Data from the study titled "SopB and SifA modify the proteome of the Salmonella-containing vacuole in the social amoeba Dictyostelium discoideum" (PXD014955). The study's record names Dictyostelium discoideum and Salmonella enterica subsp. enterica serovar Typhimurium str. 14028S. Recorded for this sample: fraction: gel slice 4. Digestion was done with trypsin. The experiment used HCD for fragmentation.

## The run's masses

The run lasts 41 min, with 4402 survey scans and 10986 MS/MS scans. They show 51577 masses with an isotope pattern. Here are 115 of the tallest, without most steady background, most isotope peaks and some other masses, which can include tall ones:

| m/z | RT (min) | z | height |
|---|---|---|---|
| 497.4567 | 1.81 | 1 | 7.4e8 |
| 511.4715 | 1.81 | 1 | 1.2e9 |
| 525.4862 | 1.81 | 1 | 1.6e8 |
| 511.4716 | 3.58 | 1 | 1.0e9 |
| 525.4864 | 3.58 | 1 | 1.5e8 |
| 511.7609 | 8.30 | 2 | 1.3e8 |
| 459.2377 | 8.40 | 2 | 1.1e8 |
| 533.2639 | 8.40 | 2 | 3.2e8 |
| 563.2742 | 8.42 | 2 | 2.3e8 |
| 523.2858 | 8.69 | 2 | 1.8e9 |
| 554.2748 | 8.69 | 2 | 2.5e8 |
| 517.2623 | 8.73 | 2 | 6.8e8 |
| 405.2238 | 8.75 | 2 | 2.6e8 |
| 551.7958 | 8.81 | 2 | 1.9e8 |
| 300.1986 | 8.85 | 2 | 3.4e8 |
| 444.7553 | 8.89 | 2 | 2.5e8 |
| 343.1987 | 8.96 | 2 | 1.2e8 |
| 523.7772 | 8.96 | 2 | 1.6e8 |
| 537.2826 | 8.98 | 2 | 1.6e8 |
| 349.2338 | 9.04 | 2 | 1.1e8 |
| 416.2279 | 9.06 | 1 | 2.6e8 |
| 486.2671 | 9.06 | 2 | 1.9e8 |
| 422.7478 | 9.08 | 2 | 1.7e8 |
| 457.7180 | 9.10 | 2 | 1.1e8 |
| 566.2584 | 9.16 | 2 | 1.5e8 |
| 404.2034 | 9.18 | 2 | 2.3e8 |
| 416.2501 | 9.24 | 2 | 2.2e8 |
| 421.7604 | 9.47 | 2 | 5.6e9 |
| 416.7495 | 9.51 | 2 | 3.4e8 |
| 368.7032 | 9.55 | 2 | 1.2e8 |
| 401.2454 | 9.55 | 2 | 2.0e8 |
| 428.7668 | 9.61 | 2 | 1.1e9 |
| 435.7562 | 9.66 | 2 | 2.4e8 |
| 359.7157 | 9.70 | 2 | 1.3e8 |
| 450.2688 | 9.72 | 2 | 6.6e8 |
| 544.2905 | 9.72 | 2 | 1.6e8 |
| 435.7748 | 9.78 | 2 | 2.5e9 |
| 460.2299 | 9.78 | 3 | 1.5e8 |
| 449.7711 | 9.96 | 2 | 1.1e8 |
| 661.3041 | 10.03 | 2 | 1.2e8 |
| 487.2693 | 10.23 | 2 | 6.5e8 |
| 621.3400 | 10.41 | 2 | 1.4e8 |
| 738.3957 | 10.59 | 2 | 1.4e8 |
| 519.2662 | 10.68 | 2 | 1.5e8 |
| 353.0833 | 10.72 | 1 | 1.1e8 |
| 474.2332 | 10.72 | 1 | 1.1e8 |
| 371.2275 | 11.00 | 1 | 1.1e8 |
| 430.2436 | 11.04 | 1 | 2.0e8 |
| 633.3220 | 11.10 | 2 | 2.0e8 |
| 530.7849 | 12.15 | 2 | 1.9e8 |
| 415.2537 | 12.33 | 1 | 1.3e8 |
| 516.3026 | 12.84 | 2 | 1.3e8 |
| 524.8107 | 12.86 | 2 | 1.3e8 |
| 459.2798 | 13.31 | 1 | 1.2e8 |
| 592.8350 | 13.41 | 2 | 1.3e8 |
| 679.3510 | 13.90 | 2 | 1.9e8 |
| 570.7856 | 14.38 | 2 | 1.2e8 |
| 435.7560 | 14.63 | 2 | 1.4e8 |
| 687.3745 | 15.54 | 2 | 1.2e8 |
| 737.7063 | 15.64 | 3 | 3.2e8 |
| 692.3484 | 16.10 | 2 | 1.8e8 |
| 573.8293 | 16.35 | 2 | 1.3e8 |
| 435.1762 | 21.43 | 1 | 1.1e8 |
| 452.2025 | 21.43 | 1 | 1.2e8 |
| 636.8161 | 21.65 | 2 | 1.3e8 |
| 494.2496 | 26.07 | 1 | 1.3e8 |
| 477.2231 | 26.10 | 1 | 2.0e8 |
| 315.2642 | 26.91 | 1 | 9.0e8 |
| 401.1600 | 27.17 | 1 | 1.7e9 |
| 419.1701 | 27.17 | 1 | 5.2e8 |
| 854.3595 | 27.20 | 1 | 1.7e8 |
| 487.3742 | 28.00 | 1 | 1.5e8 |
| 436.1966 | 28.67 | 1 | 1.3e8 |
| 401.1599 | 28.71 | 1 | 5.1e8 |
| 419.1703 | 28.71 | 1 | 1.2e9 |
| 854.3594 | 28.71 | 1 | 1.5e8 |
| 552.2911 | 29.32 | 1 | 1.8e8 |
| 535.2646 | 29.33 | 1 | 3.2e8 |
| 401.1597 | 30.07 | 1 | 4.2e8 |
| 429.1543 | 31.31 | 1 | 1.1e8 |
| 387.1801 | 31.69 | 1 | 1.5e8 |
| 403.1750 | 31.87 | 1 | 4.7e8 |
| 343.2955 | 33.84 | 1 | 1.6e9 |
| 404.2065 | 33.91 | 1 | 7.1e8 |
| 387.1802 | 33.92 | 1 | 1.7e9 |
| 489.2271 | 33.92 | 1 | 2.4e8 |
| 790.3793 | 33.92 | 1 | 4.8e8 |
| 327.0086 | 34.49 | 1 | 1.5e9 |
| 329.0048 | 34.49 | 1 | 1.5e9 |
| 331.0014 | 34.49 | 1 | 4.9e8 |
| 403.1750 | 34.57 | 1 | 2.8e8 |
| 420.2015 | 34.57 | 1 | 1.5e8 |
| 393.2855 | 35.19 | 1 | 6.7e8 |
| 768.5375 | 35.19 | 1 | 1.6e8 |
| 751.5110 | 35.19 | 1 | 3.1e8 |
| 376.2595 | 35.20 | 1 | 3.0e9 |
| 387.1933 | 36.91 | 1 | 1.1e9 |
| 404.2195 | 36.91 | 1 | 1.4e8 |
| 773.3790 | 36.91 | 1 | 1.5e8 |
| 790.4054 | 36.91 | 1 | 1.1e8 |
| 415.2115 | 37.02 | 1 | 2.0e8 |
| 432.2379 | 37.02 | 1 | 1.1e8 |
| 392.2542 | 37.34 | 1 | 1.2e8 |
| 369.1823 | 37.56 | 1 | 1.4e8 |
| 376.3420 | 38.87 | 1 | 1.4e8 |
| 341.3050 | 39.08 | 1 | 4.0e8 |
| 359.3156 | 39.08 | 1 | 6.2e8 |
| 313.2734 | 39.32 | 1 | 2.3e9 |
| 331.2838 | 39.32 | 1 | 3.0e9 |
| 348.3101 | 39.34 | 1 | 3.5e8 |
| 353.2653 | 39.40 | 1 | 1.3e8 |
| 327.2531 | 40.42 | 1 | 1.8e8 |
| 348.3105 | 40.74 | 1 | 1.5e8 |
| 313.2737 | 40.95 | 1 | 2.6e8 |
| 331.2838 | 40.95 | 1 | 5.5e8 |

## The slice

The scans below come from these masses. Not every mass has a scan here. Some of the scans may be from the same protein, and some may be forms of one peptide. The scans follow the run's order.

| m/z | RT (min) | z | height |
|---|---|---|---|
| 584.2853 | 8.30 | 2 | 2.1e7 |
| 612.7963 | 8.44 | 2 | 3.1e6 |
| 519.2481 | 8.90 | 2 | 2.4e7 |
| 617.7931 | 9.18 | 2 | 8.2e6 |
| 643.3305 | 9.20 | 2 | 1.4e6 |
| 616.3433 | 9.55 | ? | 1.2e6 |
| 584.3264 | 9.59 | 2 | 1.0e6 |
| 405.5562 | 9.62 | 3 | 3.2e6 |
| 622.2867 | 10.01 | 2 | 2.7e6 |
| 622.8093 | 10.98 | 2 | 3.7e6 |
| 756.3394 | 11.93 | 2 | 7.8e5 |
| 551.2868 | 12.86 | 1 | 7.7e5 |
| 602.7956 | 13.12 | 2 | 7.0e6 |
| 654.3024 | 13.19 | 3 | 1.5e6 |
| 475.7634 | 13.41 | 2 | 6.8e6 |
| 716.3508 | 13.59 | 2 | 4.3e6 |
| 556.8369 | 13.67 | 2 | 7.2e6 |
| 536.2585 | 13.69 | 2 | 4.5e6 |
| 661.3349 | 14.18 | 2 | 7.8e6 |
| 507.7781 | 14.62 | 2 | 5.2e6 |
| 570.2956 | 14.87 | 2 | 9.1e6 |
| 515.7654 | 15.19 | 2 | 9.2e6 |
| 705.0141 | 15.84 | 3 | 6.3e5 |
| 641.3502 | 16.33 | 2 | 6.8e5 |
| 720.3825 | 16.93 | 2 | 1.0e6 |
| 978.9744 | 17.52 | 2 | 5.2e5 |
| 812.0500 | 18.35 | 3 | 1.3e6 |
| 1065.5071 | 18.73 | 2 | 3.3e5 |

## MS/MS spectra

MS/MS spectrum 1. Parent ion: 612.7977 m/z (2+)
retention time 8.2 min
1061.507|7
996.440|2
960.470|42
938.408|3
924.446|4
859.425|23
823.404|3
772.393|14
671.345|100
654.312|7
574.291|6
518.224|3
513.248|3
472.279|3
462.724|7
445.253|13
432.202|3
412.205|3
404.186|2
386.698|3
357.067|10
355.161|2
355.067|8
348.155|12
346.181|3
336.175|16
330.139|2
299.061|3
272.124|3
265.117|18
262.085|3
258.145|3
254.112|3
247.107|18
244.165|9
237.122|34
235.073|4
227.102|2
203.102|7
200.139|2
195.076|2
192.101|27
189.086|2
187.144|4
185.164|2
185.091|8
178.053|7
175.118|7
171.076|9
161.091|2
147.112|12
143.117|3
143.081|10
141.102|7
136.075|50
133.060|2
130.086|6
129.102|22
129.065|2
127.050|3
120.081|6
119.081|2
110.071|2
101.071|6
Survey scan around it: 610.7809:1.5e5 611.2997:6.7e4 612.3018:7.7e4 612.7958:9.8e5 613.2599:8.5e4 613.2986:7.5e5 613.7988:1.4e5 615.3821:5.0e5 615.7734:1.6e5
Suggested sequence: none found

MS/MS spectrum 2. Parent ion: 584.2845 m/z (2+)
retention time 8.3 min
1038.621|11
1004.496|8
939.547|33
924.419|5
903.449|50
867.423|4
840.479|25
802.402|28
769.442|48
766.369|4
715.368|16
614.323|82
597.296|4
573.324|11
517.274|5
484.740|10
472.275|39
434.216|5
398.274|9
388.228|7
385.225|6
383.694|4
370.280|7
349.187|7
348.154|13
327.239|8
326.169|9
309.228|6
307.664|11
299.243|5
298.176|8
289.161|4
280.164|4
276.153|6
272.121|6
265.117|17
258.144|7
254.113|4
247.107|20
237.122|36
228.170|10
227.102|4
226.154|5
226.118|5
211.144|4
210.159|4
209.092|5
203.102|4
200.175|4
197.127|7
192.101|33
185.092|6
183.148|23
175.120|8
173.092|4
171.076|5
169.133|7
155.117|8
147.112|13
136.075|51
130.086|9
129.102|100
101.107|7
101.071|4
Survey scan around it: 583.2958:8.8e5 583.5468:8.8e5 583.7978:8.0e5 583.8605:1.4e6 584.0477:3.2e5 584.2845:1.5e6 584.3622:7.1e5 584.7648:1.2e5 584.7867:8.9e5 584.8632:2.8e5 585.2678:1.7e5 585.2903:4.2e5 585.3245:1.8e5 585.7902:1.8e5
Suggested sequence: YTTSTPEVNR, firm, 99%
From: Putative uncharacterized protein DDB_G0284097 (DDB_G0284097, Q54Q48)
Fragment ions:
614.32	y5
136.08	imm Y
903.45	y8
237.12	a2
802.40	y7
247.11	b2-H2O
265.12	b2
715.37	y6
348.15	b3-H2O
307.66	y5^2+
326.17	internal PEV
1004.50	y9
175.12	y1
388.23	y3
349.19	y6-H2O^2+
517.27	y4
597.30	y5-NH3
289.16	y2

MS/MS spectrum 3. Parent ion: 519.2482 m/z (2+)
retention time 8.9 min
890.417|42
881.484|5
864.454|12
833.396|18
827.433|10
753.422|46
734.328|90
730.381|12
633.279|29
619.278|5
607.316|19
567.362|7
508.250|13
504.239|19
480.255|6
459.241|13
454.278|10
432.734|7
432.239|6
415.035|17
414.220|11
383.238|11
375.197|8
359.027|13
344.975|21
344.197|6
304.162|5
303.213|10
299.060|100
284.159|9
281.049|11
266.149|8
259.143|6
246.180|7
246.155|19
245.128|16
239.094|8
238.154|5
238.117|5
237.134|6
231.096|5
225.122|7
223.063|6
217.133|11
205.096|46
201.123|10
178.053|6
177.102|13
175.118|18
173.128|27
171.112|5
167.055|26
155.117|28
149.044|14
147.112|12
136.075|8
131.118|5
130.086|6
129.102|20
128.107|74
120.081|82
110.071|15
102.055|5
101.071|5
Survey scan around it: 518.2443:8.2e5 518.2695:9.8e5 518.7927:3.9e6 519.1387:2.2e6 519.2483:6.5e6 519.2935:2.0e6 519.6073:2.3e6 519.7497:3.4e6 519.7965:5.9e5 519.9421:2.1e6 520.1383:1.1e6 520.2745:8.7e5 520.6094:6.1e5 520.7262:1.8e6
Suggested sequence: FGVTEEEAR, firm, 99%
From: Uncharacterized protein (DDB_G0289469, Q54HG8)
Fragment ions:
734.33	y6
120.08	imm F
205.10	b2
890.42	y8
633.28	y5
246.16	y2
504.24	y4
833.40	y7
175.12	y1
177.10	a2
375.20	y3
304.16	b3
102.06	imm E

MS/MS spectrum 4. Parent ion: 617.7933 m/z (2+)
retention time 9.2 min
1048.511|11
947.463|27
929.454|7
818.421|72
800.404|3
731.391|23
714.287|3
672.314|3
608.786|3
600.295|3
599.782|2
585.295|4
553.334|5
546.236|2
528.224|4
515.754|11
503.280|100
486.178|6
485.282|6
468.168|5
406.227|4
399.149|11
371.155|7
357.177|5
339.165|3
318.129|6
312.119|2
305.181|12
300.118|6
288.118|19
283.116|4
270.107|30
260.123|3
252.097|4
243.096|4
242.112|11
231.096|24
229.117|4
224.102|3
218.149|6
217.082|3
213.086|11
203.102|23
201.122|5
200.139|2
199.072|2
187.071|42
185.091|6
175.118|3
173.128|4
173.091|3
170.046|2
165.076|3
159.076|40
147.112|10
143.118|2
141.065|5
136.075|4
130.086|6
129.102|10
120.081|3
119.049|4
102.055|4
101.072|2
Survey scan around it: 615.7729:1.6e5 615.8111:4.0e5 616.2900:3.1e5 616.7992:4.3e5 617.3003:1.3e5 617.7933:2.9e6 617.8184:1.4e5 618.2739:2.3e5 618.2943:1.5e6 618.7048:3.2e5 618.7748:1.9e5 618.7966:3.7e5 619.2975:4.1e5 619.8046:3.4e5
Suggested sequence: DATESLDPTSAK, firm, 99%
From: Uncharacterized protein (DDB_G0289469, Q54HG8)
Fragment ions:
503.28	y5
818.42	y8
187.07	b2
159.08	a2
270.11	b3-H2O
947.46	y9
231.10	internal TE
203.10	internal TE-CO
731.39	y7
288.12	b3
305.18	y3
515.75	y10-H2O^2+
399.15	b4-H2O
1048.51	y10
213.09	internal DP
129.10	y1-H2O
147.11	y1
929.45	y9-H2O
218.15	y2
486.18	b5-H2O
300.12	internal TES-H2O
130.09	y1-NH3
185.09	internal DP-CO
318.13	internal TES
201.12	y2-NH3
357.18	internal PTSA
229.12	internal LD
102.06	imm E
406.23	y4
608.79	precursor-H2O^2+
173.09	internal AT
600.30	y6-H2O
260.12	a3
800.40	y8-H2O
714.29	b7-H2O
217.08	internal ES
200.14	y2-H2O
199.07	internal ES-H2O

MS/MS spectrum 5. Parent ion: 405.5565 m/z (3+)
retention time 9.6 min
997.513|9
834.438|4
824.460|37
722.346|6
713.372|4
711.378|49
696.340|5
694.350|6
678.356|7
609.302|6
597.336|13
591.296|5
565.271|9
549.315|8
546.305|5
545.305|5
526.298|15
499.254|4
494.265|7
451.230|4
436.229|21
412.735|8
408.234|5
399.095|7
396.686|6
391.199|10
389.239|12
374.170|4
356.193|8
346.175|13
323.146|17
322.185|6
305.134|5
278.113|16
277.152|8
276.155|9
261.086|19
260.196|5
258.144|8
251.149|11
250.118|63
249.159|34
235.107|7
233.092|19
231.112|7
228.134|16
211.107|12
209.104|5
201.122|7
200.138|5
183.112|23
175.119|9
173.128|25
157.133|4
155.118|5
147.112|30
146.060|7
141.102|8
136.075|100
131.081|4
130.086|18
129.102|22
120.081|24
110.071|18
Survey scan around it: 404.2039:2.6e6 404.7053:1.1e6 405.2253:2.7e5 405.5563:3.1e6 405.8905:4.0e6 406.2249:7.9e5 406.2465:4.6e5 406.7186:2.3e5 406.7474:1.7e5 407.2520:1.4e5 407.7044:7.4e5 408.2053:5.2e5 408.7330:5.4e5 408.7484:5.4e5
Suggested sequence: INYLNAHLEK, firm, 99%
From: Uncharacterized protein (DDB_G0289469, Q54HG8)
Fragment ions:
136.08	imm Y
250.12	internal NY-CO
711.38	y6
824.46	y7
147.11	y1
129.10	y1-H2O
436.23	internal LNAH
110.07	imm H
130.09	y1-NH3
323.15	internal NAH
228.13	b2
278.11	internal NY
526.30	y4
597.34	y5
389.24	y3
211.11	b2-NH3
251.15	internal HL
391.20	b3
276.16	y2
258.14	y2-H2O
356.19	y6^2+
412.74	y7^2+
494.27	y8^2+
694.35	y6-NH3
322.19	internal AHL
200.14	a2
209.10	internal AH
374.17	b3-NH3
451.23	internal AHLE

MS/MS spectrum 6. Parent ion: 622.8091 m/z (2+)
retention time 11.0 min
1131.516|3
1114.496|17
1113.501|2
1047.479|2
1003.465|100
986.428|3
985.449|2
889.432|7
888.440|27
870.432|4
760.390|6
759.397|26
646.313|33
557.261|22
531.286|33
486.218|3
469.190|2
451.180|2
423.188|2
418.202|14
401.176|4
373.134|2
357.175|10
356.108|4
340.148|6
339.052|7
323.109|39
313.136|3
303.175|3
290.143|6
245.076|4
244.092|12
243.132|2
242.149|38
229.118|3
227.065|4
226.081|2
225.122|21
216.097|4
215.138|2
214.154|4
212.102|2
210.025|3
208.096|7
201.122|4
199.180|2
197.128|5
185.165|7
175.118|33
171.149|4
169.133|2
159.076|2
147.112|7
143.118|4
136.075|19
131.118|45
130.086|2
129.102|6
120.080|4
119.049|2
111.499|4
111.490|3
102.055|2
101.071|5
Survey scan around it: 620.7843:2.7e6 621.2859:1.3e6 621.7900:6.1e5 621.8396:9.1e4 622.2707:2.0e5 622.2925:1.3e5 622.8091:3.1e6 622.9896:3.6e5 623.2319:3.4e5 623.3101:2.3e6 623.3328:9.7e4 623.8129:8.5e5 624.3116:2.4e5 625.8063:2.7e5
Suggested sequence: LQDELDIQDR, firm, 99%
From: Uncharacterized protein (DDB_G0289469, Q54HG8)
Fragment ions:
1003.47	y8
242.15	b2
646.31	y5
175.12	y1
531.29	y4
888.44	y7
759.40	y6
557.26	y9-H2O^2+
225.12	b2-NH3
1114.50	y9-NH3
418.20	y3
244.09	internal QD
357.18	b3
290.14	y2
340.15	b3-NH3
101.07	imm Q
245.08	internal DE
201.12	internal LD-CO
870.43	y7-H2O
216.10	internal QD-CO
214.15	a2
401.18	y3-NH3
227.07	internal DE-H2O
1131.52	y9
229.12	internal LD
486.22	b4
469.19	b4-NH3
215.14	internal EL-CO
985.45	y8-H2O
373.13	internal QDE
243.13	internal EL
102.06	imm E

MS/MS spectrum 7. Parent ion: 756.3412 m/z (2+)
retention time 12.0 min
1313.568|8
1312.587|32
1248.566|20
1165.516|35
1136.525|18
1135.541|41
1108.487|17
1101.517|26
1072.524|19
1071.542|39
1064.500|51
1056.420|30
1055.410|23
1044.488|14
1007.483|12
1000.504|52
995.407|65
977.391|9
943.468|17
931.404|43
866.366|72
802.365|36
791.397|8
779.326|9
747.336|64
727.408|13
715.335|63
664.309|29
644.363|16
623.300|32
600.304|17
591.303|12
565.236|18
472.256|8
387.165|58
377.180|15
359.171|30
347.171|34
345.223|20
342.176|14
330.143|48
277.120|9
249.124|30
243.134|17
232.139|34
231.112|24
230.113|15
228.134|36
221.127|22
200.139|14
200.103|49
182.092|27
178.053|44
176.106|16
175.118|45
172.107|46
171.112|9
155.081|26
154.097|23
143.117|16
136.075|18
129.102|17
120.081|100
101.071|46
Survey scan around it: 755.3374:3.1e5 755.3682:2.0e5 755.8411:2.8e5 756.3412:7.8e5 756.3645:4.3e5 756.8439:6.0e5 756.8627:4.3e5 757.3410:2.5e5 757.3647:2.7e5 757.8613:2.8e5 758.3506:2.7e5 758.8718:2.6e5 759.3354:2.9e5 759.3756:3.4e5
Suggested sequence: QAFGLESDVQM[+15.9949]DR, firm, 99%
From: Uncharacterized protein (DDB_G0289469, Q54HG8)
Fragment ions:
120.08	imm F
866.37	y7
995.41	y8
747.34	precursor-H2O^2+
715.34	b7-H2O
387.17	b4-NH3
200.10	b2
330.14	b3-NH3
172.11	a2
101.07	a1
175.12	y1
931.40	y8-CH4SO
802.37	y7-CH4SO
228.13	internal VQ
1165.52	y10
347.17	b3
1312.59	y11
664.31	y5
182.09	b2-H2O
1101.52	y10-CH4SO
565.24	y4
600.30	y5-CH4SO
1108.49	y9
243.13	internal LE
143.12	internal GL-CO
200.14	internal VQ-CO
1044.49	y9-CH4SO
779.33	y6
171.11	internal GL
977.39	y8-H2O

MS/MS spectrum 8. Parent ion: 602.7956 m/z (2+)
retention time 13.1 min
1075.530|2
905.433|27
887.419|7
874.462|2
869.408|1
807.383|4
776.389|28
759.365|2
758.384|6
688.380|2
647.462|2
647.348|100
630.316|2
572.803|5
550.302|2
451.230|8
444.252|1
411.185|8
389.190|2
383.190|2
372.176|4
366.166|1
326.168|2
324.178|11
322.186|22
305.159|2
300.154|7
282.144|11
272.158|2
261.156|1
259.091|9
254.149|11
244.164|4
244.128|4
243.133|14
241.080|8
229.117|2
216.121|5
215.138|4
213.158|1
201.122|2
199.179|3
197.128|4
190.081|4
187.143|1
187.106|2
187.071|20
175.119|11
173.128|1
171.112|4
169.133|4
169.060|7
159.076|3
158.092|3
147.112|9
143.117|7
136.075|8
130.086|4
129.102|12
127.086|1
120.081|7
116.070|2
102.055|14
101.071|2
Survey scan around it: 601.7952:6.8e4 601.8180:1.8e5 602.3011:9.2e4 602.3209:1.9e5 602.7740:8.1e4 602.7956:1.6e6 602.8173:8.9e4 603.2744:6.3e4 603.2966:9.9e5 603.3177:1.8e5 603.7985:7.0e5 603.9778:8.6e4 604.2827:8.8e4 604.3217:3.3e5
Suggested sequence: EGLEEPVEFR, firm, 99%
From: Uncharacterized protein (DDB_G0289469, Q54HG8)
Fragment ions:
647.35	y5
776.39	y6
905.43	y7
322.19	y2
187.07	b2
243.13	internal LE
102.06	a1
282.14	b3-H2O
175.12	y1
324.18	y5^2+
259.09	internal EE
241.08	internal EE-H2O
411.19	b4-H2O
451.23	y3
887.42	y7-H2O
169.06	b2-H2O
300.15	b3
120.08	imm F
143.12	internal GL-CO
758.38	y6-H2O
171.11	internal GL
215.14	internal LE-CO
197.13	internal PV
372.18	internal LEE
169.13	internal PV-CO
158.09	y1-NH3
159.08	a2
630.32	y5-NH3
326.17	internal EPV
229.12	internal VE
201.12	internal VE-CO
1075.53	y9
272.16	a3
305.16	y2-NH3
759.37	y6-NH3

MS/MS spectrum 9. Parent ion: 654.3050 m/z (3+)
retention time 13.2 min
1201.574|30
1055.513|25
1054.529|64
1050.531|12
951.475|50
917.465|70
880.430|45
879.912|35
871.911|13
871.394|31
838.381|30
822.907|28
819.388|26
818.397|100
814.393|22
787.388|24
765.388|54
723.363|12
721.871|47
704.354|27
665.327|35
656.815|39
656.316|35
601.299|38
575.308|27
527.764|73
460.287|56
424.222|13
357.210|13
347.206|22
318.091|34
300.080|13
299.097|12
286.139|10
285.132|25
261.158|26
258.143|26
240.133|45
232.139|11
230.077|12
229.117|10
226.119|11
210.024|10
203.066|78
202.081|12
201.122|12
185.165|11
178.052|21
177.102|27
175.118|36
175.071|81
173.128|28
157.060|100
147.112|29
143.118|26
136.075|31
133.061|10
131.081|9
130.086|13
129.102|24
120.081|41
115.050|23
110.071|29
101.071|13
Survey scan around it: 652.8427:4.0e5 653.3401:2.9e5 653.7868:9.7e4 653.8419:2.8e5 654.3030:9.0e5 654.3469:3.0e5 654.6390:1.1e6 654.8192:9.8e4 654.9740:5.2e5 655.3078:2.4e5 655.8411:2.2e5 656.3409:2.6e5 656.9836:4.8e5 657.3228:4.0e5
Suggested sequence: SDDNSLQFHVNEDIATR, firm, 99%
From: Putative uncharacterized protein DDB_G0284097 (DDB_G0284097, Q54Q48)
Fragment ions:
818.40	y7
175.07	a2
203.07	b2
527.76	y9^2+
917.47	y8
1054.53	y9
460.29	y4
765.39	y13^2+
721.87	y12^2+
120.08	imm F
656.82	y11-NH3^2+
601.30	y10^2+
175.12	y1
665.33	y11^2+
879.91	y15^2+
656.32	y11-H2O^2+
318.09	b3
110.07	imm H
173.13	internal SL-CO
575.31	y5
704.35	y6
285.13	internal FH
347.21	y3
101.07	imm Q
300.08	b3-H2O
230.08	internal DN
201.12	internal SL
202.08	internal NS
229.12	internal DI

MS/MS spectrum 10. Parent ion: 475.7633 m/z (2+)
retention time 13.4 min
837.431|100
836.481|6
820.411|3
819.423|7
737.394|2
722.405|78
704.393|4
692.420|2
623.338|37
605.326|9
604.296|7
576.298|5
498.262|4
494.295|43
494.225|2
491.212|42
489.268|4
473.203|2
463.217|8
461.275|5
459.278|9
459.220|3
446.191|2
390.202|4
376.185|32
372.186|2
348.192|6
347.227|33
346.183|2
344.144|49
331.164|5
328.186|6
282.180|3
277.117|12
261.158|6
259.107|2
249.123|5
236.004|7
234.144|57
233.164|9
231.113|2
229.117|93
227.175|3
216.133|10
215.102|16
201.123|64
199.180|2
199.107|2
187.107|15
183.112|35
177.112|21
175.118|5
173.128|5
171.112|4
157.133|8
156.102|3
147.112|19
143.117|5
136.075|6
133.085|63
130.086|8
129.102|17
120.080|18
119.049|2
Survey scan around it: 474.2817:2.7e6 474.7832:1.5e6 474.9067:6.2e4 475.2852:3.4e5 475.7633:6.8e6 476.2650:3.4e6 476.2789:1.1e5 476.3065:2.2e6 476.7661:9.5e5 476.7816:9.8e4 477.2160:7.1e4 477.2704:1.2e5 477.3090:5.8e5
Suggested sequence: IDVEFISK, firm, 99%
From: Uncharacterized protein (DDB_G0289469, Q54HG8)
Fragment ions:
837.43	y7
229.12	b2
722.41	y6
201.12	a2
234.14	y2
344.14	internal DVE
494.30	y4
491.21	internal DVEF
623.34	y5
347.23	y3
376.19	internal VEF
147.11	y1
120.08	imm F
129.10	y1-H2O
215.10	internal DV
187.11	internal DV-CO
277.12	internal EF
216.13	y2-H2O
605.33	y5-H2O
233.16	internal FI-CO
130.09	y1-NH3
604.30	b5
819.42	y7-H2O
348.19	internal FIS
261.16	internal FI
328.19	b3
576.30	a5
249.12	internal EF-CO
390.20	internal EFI
489.27	internal VEFI
704.39	y6-H2O
820.41	y7-NH3
259.11	internal EF-H2O

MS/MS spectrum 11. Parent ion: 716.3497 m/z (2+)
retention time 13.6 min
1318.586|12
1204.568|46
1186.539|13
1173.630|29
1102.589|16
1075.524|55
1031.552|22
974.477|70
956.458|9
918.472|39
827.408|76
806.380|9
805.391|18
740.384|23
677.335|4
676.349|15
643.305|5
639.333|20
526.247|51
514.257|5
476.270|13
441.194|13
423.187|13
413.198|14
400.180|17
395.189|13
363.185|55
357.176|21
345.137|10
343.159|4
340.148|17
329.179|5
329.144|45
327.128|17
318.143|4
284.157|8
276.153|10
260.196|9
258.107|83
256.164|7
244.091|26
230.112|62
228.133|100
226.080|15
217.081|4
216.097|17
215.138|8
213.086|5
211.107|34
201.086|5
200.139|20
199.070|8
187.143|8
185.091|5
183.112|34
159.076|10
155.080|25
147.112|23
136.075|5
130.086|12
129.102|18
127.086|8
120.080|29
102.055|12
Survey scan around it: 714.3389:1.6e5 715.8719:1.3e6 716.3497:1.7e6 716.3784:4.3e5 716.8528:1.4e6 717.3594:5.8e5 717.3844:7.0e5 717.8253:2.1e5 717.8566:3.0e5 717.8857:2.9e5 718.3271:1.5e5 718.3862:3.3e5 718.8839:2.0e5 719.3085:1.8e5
Suggested sequence: LNETFSTLYSEK, good, 90%
From: Putative uncharacterized protein DDB_G0284097 (DDB_G0284097, Q54Q48)
Fragment ions:
228.13	b2
827.41	y7
974.48	y8
1075.52	y9
363.19	y3
526.25	y4
1204.57	y10
211.11	b2-NH3
120.08	imm F
244.09	internal NE
740.38	y6
147.11	y1
357.18	b3
639.33	y5
200.14	a2
129.10	y1-H2O
340.15	b3-NH3
216.10	internal NE-CO
327.13	internal NET-H2O
226.08	internal NE-H2O
441.19	b4-NH3
130.09	y1-NH3
102.06	imm E
276.15	y2
345.14	internal NET
956.46	y8-H2O
187.14	internal TL-CO
199.07	internal SE-H2O
215.14	internal TL
329.18	a3
136.08	imm Y
217.08	internal SE

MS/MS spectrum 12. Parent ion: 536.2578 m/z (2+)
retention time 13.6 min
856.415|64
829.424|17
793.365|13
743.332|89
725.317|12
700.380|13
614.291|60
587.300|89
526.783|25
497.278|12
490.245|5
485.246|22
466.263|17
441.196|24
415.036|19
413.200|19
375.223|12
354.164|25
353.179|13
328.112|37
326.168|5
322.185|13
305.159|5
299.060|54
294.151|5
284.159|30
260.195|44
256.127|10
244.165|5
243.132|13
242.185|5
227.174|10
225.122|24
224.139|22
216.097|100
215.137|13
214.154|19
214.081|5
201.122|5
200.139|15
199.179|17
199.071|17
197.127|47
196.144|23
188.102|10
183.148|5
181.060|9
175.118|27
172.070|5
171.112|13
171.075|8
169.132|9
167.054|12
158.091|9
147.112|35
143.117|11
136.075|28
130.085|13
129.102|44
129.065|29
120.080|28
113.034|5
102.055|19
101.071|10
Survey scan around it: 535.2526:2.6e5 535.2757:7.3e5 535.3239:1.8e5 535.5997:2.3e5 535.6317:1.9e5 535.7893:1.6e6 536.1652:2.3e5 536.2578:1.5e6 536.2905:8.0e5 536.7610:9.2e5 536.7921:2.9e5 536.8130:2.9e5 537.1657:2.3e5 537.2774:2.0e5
Suggested sequence: TNIEEYFR, firm, 99%
From: Uncharacterized protein (DDB_G0289469, Q54HG8)
Fragment ions:
216.10	b2
743.33	y5
856.42	y6
614.29	y4
136.08	imm Y
120.08	imm F
175.12	y1
441.20	b4-NH3
485.25	y3
102.06	imm E
199.07	b2-NH3
322.19	y2
725.32	y5-H2O
188.10	a2
158.09	y1-NH3
305.16	y2-NH3

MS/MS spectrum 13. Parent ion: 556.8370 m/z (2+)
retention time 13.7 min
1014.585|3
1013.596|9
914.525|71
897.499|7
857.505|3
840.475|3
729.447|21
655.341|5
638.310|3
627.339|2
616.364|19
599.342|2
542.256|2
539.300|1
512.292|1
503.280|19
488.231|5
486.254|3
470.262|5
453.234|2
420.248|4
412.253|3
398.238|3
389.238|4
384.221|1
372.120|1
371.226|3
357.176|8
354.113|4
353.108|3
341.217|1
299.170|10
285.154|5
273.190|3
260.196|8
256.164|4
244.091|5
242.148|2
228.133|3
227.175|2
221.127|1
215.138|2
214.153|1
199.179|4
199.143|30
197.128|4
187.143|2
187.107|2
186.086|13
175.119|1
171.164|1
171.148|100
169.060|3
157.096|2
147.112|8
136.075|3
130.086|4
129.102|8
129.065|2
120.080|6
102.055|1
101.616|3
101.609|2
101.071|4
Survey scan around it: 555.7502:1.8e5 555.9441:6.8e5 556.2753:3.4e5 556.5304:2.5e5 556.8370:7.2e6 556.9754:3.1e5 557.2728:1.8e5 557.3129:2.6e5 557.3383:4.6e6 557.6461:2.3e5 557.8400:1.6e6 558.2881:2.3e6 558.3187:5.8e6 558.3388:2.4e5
Suggested sequence: VVGQLINELK, firm, 99%
From: Uncharacterized protein (DDB_G0289469, Q54HG8)
Fragment ions:
171.15	a2
914.53	y8
199.14	b2
729.45	y6
503.28	y4
616.36	y5
186.09	internal GQ
299.17	internal GQL
1013.60	y9
357.18	internal INE
129.10	y1-H2O
147.11	y1
260.20	y2
897.50	y8-NH3
285.15	internal VGQ
470.26	internal LINE
244.09	internal NE
130.09	y1-NH3
256.16	b3
101.07	imm Q
389.24	y3
420.25	y7-H2O^2+
199.18	internal LI-CO
857.51	y7
840.48	y7-NH3
228.13	internal IN
371.23	y3-H2O
486.25	y4-NH3
398.24	internal VGQL
412.25	internal GQLI
227.18	internal LI
599.34	y5-NH3
157.10	internal VG
242.15	internal QL
102.06	imm E
341.22	internal LIN
214.15	internal QL-CO
384.22	b4

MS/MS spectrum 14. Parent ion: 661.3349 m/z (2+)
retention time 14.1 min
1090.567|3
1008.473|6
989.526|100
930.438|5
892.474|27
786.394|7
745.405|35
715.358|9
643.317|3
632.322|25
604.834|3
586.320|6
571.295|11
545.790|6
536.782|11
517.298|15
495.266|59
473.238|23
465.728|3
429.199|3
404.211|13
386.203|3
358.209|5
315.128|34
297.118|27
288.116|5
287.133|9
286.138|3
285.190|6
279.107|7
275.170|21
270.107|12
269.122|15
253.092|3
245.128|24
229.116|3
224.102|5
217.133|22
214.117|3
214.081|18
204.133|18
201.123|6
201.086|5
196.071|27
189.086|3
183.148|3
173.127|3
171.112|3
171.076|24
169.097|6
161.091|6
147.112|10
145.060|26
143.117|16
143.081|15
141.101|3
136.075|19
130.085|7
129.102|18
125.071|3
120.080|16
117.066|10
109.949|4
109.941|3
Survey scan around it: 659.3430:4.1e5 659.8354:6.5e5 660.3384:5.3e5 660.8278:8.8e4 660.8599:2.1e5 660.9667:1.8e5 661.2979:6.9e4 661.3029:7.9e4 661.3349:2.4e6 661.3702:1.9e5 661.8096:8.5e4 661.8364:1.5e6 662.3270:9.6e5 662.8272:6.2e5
Suggested sequence: GSSTPFIDIEAGK, firm, 99%
From: Putative uncharacterized protein DDB_G0284097 (DDB_G0284097, Q54Q48)
Fragment ions:
989.53	y9
495.27	y9^2+
745.41	y7
315.13	b4-H2O
892.47	y8
145.06	b2
632.32	y6
171.08	internal ST-H2O
245.13	internal PF
473.24	internal PFID
217.13	internal PF-CO
275.17	y3
129.10	y1-H2O
204.13	y2
214.08	b3-H2O
120.08	imm F
517.30	y5
404.21	y4
536.78	y10-H2O^2+
147.11	y1
117.07	a2
715.36	internal PFIDIE
130.09	y1-NH3
161.09	internal ST-CO
201.12	internal ID-CO
545.79	y10^2+
586.32	internal PFIDI
358.21	internal PFI
201.09	internal EA
286.14	internal STP
189.09	internal ST
386.20	y4-H2O
429.20	internal DIEA
1090.57	y10
229.12	internal ID

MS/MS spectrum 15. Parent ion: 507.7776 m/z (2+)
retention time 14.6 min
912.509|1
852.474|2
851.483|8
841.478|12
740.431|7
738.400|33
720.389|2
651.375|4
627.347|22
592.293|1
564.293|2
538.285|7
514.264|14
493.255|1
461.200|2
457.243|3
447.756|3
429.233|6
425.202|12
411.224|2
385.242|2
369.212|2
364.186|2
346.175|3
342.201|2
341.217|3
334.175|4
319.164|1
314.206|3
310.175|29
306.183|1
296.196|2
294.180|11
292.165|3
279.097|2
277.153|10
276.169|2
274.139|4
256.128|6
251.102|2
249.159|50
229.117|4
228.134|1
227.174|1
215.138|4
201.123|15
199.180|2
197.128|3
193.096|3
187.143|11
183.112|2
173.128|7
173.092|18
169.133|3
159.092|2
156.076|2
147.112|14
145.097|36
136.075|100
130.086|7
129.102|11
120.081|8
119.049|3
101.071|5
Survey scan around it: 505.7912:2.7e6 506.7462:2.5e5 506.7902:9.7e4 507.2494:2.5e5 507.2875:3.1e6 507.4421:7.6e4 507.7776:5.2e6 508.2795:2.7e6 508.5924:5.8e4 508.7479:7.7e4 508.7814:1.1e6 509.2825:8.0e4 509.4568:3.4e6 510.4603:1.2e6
Suggested sequence: YLSLIDYK, firm, 99%
From: Putative uncharacterized protein DDB_G0284097 (DDB_G0284097, Q54Q48)
Fragment ions:
136.08	imm Y
249.16	a2
738.40	y6
310.18	y2
201.12	internal LS
147.11	y1
425.20	y3
129.10	y1-H2O
277.15	b2
851.48	y7
538.29	y4
173.13	internal LS-CO
130.09	y1-NH3
429.23	internal SLID
651.38	y5
229.12	internal ID
314.21	internal LSL
346.18	b3-H2O
292.17	y2-H2O
279.10	internal DY
296.20	internal LSL-H2O
364.19	b3
199.18	internal LI-CO
720.39	y6-H2O
251.10	internal DY-CO
183.11	internal LS-H2O
342.20	internal LID
227.17	internal LI

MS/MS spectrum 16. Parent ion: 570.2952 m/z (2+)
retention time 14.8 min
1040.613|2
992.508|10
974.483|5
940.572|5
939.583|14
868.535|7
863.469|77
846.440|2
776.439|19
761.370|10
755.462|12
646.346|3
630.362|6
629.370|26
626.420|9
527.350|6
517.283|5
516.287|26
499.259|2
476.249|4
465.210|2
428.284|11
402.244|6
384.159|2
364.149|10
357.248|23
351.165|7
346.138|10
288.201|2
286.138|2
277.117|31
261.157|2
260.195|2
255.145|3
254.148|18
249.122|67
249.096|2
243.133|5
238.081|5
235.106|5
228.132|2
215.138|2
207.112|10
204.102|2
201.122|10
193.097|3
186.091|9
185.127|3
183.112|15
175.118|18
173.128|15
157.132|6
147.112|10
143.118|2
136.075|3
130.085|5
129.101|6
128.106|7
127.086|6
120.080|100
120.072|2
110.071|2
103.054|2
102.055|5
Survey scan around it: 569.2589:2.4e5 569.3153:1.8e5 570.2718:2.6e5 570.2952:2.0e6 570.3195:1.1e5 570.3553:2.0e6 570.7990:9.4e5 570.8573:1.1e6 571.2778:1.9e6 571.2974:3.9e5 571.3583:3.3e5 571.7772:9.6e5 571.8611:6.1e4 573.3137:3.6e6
Suggested sequence: not identified

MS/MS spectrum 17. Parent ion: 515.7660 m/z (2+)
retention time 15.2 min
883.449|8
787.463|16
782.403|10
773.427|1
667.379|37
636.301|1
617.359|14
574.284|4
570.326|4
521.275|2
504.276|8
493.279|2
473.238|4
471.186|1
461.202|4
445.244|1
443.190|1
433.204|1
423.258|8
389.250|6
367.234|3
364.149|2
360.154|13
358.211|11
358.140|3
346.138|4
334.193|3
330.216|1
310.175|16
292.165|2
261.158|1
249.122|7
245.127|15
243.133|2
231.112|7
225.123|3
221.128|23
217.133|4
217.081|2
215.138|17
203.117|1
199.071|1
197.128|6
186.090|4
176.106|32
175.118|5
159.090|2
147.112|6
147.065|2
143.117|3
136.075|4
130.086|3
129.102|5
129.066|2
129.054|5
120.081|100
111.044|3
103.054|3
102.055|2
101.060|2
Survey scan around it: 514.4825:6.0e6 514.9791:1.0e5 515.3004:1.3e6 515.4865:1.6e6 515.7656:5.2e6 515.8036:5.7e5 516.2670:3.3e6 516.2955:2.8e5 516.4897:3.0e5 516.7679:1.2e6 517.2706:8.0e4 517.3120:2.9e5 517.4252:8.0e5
Suggested sequence: FTDPFIYK, firm, 99%
From: Putative uncharacterized protein DDB_G0284097 (DDB_G0284097, Q54Q48)
Fragment ions:
120.08	imm F
667.38	y5
221.13	a2
310.18	y2
245.13	internal PF
360.15	internal DPF
358.21	internal PFI
782.40	y6
883.45	y7
423.26	y3
249.12	b2
231.11	b2-H2O
147.11	y1
129.10	y1-H2O
217.13	internal PF-CO
136.08	imm Y
473.24	internal DPFI
461.20	b4
570.33	y4
346.14	b3-H2O
334.19	y5^2+
130.09	y1-NH3
292.17	y2-H2O
521.28	internal PFIY
364.15	b3
217.08	internal TD
261.16	internal FI
199.07	internal TD-H2O
443.19	b4-H2O
433.20	a4

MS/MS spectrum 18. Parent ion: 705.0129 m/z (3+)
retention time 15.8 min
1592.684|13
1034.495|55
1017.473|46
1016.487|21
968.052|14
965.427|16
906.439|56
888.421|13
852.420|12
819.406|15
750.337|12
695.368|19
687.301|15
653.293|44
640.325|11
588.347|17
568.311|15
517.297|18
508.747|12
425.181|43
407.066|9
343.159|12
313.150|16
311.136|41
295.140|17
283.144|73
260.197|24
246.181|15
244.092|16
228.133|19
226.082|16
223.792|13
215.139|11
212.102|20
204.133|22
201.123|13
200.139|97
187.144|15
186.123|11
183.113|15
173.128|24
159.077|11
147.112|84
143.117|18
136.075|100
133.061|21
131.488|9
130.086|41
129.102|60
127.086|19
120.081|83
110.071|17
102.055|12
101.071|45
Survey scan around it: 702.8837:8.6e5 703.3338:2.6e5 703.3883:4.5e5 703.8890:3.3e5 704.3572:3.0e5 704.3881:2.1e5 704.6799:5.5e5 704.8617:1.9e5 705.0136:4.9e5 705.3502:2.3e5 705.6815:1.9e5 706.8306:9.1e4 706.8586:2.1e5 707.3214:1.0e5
Suggested sequence: YFNIDPNTIQSGSSAAAEVK isolated at M+1, firm, 99%
From: Uncharacterized protein (DDB_G0289469, Q54HG8)
Fragment ions:
136.08	imm Y
200.14	internal NI-CO
147.11	y1
120.08	imm F
283.14	a2
129.10	y1-H2O
906.44	y10
1034.50	y11
1017.47	y11-NH3
101.07	imm Q
653.29	b5
425.18	b3
311.14	b2
130.09	y1-NH3
1016.49	y11-H2O
212.10	internal PN
228.13	internal NI
517.30	y5
295.14	internal PNT-H2O
588.35	y6
965.43	b8
313.15	internal PNT
819.41	y9
187.14	internal TI-CO
246.18	y2
888.42	y10-H2O
102.06	imm E
750.34	b6
508.75	y11-H2O^2+
343.16	internal NID
215.14	internal TI
159.08	internal SA

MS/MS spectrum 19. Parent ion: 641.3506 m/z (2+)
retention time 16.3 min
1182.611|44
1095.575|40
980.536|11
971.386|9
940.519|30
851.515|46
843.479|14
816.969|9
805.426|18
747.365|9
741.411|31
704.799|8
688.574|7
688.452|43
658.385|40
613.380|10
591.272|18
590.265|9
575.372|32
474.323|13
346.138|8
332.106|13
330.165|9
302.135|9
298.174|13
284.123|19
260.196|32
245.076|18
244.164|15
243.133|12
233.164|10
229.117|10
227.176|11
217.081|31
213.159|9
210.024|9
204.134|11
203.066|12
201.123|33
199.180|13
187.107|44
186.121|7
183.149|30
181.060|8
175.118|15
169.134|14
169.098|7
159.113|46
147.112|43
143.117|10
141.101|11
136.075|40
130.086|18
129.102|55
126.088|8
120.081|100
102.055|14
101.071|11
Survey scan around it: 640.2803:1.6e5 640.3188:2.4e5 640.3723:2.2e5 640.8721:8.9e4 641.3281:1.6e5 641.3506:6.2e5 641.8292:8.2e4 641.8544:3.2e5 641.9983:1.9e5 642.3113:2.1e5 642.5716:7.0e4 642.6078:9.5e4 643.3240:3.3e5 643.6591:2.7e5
Suggested sequence: VSDEYLTTILK, firm, 99%
From: arginine--tRNA ligase (argS2, Q54JT6)
Fragment ions:
129.10	y1-H2O
851.52	y7
159.11	a2
1182.61	y10
187.11	b2
688.45	y6
147.11	y1
136.08	imm Y
1095.58	y9
575.37	y5
260.20	y2
284.12	b3-H2O
130.09	y1-NH3
102.06	imm E
474.32	y4
332.11	internal SDE
302.14	b3
169.10	b2-H2O

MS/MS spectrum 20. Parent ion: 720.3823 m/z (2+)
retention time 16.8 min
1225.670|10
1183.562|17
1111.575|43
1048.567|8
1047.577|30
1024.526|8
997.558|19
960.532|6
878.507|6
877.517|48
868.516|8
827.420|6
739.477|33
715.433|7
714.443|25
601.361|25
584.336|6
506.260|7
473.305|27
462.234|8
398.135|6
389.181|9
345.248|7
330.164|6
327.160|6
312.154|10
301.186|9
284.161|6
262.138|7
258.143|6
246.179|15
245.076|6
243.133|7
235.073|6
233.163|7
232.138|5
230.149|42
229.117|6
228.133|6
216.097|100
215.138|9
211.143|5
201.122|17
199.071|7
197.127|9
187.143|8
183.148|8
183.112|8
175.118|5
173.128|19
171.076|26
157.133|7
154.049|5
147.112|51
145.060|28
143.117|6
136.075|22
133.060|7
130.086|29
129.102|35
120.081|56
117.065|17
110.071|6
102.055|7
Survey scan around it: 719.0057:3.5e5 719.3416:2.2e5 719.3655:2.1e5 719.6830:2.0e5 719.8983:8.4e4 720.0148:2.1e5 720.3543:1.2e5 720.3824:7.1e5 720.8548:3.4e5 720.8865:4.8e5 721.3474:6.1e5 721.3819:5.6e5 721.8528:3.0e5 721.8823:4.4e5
Suggested sequence: SGALSM[+15.9949]YLQQVVK, firm, 99%
From: Uncharacterized protein (DDB_G0289469, Q54HG8)
Fragment ions:
216.10	b3
147.11	y1
877.52	y7
1111.58	y9
129.10	y1-H2O
1047.58	y9-CH4SO
130.09	y1-NH3
145.06	b2
473.31	y4
601.36	y5
714.44	y6
136.08	imm Y
173.13	internal LS-CO
117.07	a2
201.12	internal LS
246.18	y2
183.11	internal LS-H2O
345.25	y3
584.34	y5-NH3
235.07	internal SM[+15.9949]
398.14	internal SM[+15.9949]Y
228.13	internal QV

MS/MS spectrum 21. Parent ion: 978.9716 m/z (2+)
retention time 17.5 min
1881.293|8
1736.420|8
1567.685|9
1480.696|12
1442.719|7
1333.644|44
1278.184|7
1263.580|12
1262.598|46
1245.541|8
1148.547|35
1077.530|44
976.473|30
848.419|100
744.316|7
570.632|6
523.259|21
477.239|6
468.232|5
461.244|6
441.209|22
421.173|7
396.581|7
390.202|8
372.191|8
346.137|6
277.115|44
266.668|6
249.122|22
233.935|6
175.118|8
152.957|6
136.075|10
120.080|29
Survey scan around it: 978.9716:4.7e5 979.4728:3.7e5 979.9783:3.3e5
Suggested sequence: EFLSFANATQPEVNAYR, firm, 99%
From: Uncharacterized protein (DDB_G0289469, Q54HG8)
Fragment ions:
848.42	y7
1262.60	y11
1077.53	y9
277.12	b2
1333.64	y12
1148.55	y10
976.47	y8
120.08	imm F
249.12	a2
523.26	y4
1480.70	y13
136.08	imm Y
372.19	b3-H2O
390.20	b3
175.12	y1
477.24	b4

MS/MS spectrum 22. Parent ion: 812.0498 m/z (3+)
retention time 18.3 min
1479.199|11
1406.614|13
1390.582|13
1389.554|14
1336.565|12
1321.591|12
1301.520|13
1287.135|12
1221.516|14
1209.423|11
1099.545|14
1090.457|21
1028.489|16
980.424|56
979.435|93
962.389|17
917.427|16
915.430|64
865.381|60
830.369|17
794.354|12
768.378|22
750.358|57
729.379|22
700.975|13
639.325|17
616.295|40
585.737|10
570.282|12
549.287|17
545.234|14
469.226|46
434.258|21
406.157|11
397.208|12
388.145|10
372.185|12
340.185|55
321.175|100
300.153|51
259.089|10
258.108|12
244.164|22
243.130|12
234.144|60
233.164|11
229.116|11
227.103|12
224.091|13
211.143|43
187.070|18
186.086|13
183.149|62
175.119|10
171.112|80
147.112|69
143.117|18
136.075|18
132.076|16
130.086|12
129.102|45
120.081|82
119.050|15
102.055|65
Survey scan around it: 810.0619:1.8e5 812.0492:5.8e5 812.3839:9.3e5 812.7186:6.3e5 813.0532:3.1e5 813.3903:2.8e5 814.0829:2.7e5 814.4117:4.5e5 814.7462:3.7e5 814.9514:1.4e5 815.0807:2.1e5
Suggested sequence: LGEPIEEFIANNQNDNSDLSSK, firm, 99%
From: Uncharacterized protein (DDB_G0289469, Q54HG8)
Fragment ions:
321.18	y3
979.44	y9
120.08	imm F
171.11	b2
147.11	y1
102.06	imm E
915.43	b8
183.15	internal PI-CO
234.14	y2
865.38	y8
750.36	y7
340.19	internal EPI
300.15	b3
469.23	internal EPIE
129.10	y1-H2O
211.14	internal PI
616.30	internal PIEEF
768.38	b7
729.38	internal PIEEFI
1090.46	y10-NH3
434.26	y4
187.07	internal GE
143.12	a2
962.39	y9-NH3
549.29	y5
639.33	b6
545.23	y10-H2O^2+
1099.55	b10
1221.52	y11
1389.55	y13-NH3
1406.61	y13
186.09	internal AN
227.10	internal EP
397.21	b4
130.09	y1-NH3
243.13	internal IE
406.16	internal EEF
229.12	internal DL
388.15	internal EEF-H2O
259.09	internal EE

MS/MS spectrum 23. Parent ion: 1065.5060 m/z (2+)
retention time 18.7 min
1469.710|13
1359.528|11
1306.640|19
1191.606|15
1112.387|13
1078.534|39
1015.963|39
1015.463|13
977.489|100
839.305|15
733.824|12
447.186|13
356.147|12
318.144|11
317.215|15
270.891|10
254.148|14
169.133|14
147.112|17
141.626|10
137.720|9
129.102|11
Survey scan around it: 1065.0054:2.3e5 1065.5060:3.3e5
Suggested sequence: VPGYENYDLTPEESAFGLK isolated at M+1, good, 95%
From: Uncharacterized protein (DDB_G0289469, Q54HG8)
Fragment ions:
977.49	y9
1015.96	y18^2+ isotope
1078.53	y10
1306.64	y12
147.11	y1
1191.61	y11
317.22	y3
254.15	b3
169.13	a2
1015.46	y18^2+
1469.71	y13
447.19	internal PGYE
318.14	internal PGY
129.10	y1-H2O

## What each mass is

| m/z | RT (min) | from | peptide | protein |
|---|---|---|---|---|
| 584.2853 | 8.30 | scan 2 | YTTSTPEVNR | DDB_G0284097 |
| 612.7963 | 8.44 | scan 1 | unlabelled | - |
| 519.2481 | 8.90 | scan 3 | FGVTEEEAR | Uncharacterized protein (Q54HG8) |
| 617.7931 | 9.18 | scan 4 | DATESLDPTSAK | Uncharacterized protein (Q54HG8) |
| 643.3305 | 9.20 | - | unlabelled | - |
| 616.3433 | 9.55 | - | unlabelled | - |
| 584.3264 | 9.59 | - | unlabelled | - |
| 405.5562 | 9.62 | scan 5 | INYLNAHLEK | Uncharacterized protein (Q54HG8) |
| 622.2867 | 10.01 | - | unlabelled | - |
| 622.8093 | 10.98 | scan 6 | LQDELDIQDR | Uncharacterized protein (Q54HG8) |
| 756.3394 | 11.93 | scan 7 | QAFGLESDVQM[+15.9949]DR | Uncharacterized protein (Q54HG8) |
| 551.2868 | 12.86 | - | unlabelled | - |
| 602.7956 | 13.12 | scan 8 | EGLEEPVEFR | Uncharacterized protein (Q54HG8) |
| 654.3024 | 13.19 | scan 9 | SDDNSLQFHVNEDIATR | DDB_G0284097 |
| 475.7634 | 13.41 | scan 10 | IDVEFISK | Uncharacterized protein (Q54HG8) |
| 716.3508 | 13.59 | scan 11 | LNETFSTLYSEK | DDB_G0284097 |
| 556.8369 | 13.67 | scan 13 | VVGQLINELK | Uncharacterized protein (Q54HG8) |
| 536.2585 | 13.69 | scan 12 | TNIEEYFR | Uncharacterized protein (Q54HG8) |
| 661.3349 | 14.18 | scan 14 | GSSTPFIDIEAGK | DDB_G0284097 |
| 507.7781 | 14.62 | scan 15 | YLSLIDYK | DDB_G0284097 |
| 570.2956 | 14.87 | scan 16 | unlabelled | - |
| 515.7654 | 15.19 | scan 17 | FTDPFIYK | DDB_G0284097 |
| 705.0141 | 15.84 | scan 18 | YFNIDPNTIQSGSSAAAEVK isolated at M+1 | Uncharacterized protein (Q54HG8) |
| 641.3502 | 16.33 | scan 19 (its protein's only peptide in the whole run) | VSDEYLTTILK | argS2 (rests on one peptide) |
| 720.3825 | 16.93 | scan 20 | SGALSM[+15.9949]YLQQVVK | Uncharacterized protein (Q54HG8) |
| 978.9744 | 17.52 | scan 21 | EFLSFANATQPEVNAYR | Uncharacterized protein (Q54HG8) |
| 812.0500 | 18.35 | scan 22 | LGEPIEEFIANNQNDNSDLSSK | Uncharacterized protein (Q54HG8) |
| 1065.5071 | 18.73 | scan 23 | VPGYENYDLTPEESAFGLK isolated at M+1 | Uncharacterized protein (Q54HG8) |

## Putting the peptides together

- Scans 2, 9, 11, 14, 15 and 17: 6 peptides of Putative uncharacterized protein DDB_G0284097 (DDB_G0284097, Q54Q48). These scans cover residues 263-270, 319-343, 444-451 and 537-563 of its 633 residues.
- Scans 3, 4, 5, 6, 7, 8, 10, 12, 13, 18, 20, 21, 22 and 23: 14 peptides of Uncharacterized protein (DDB_G0289469, Q54HG8). These scans cover residues 62-71, 81-88, 112-130, 144-166, 179-200, 249-268, 312-336, 346-355, 490-498, 506-522, 551-560 and 588-595 of its 607 residues.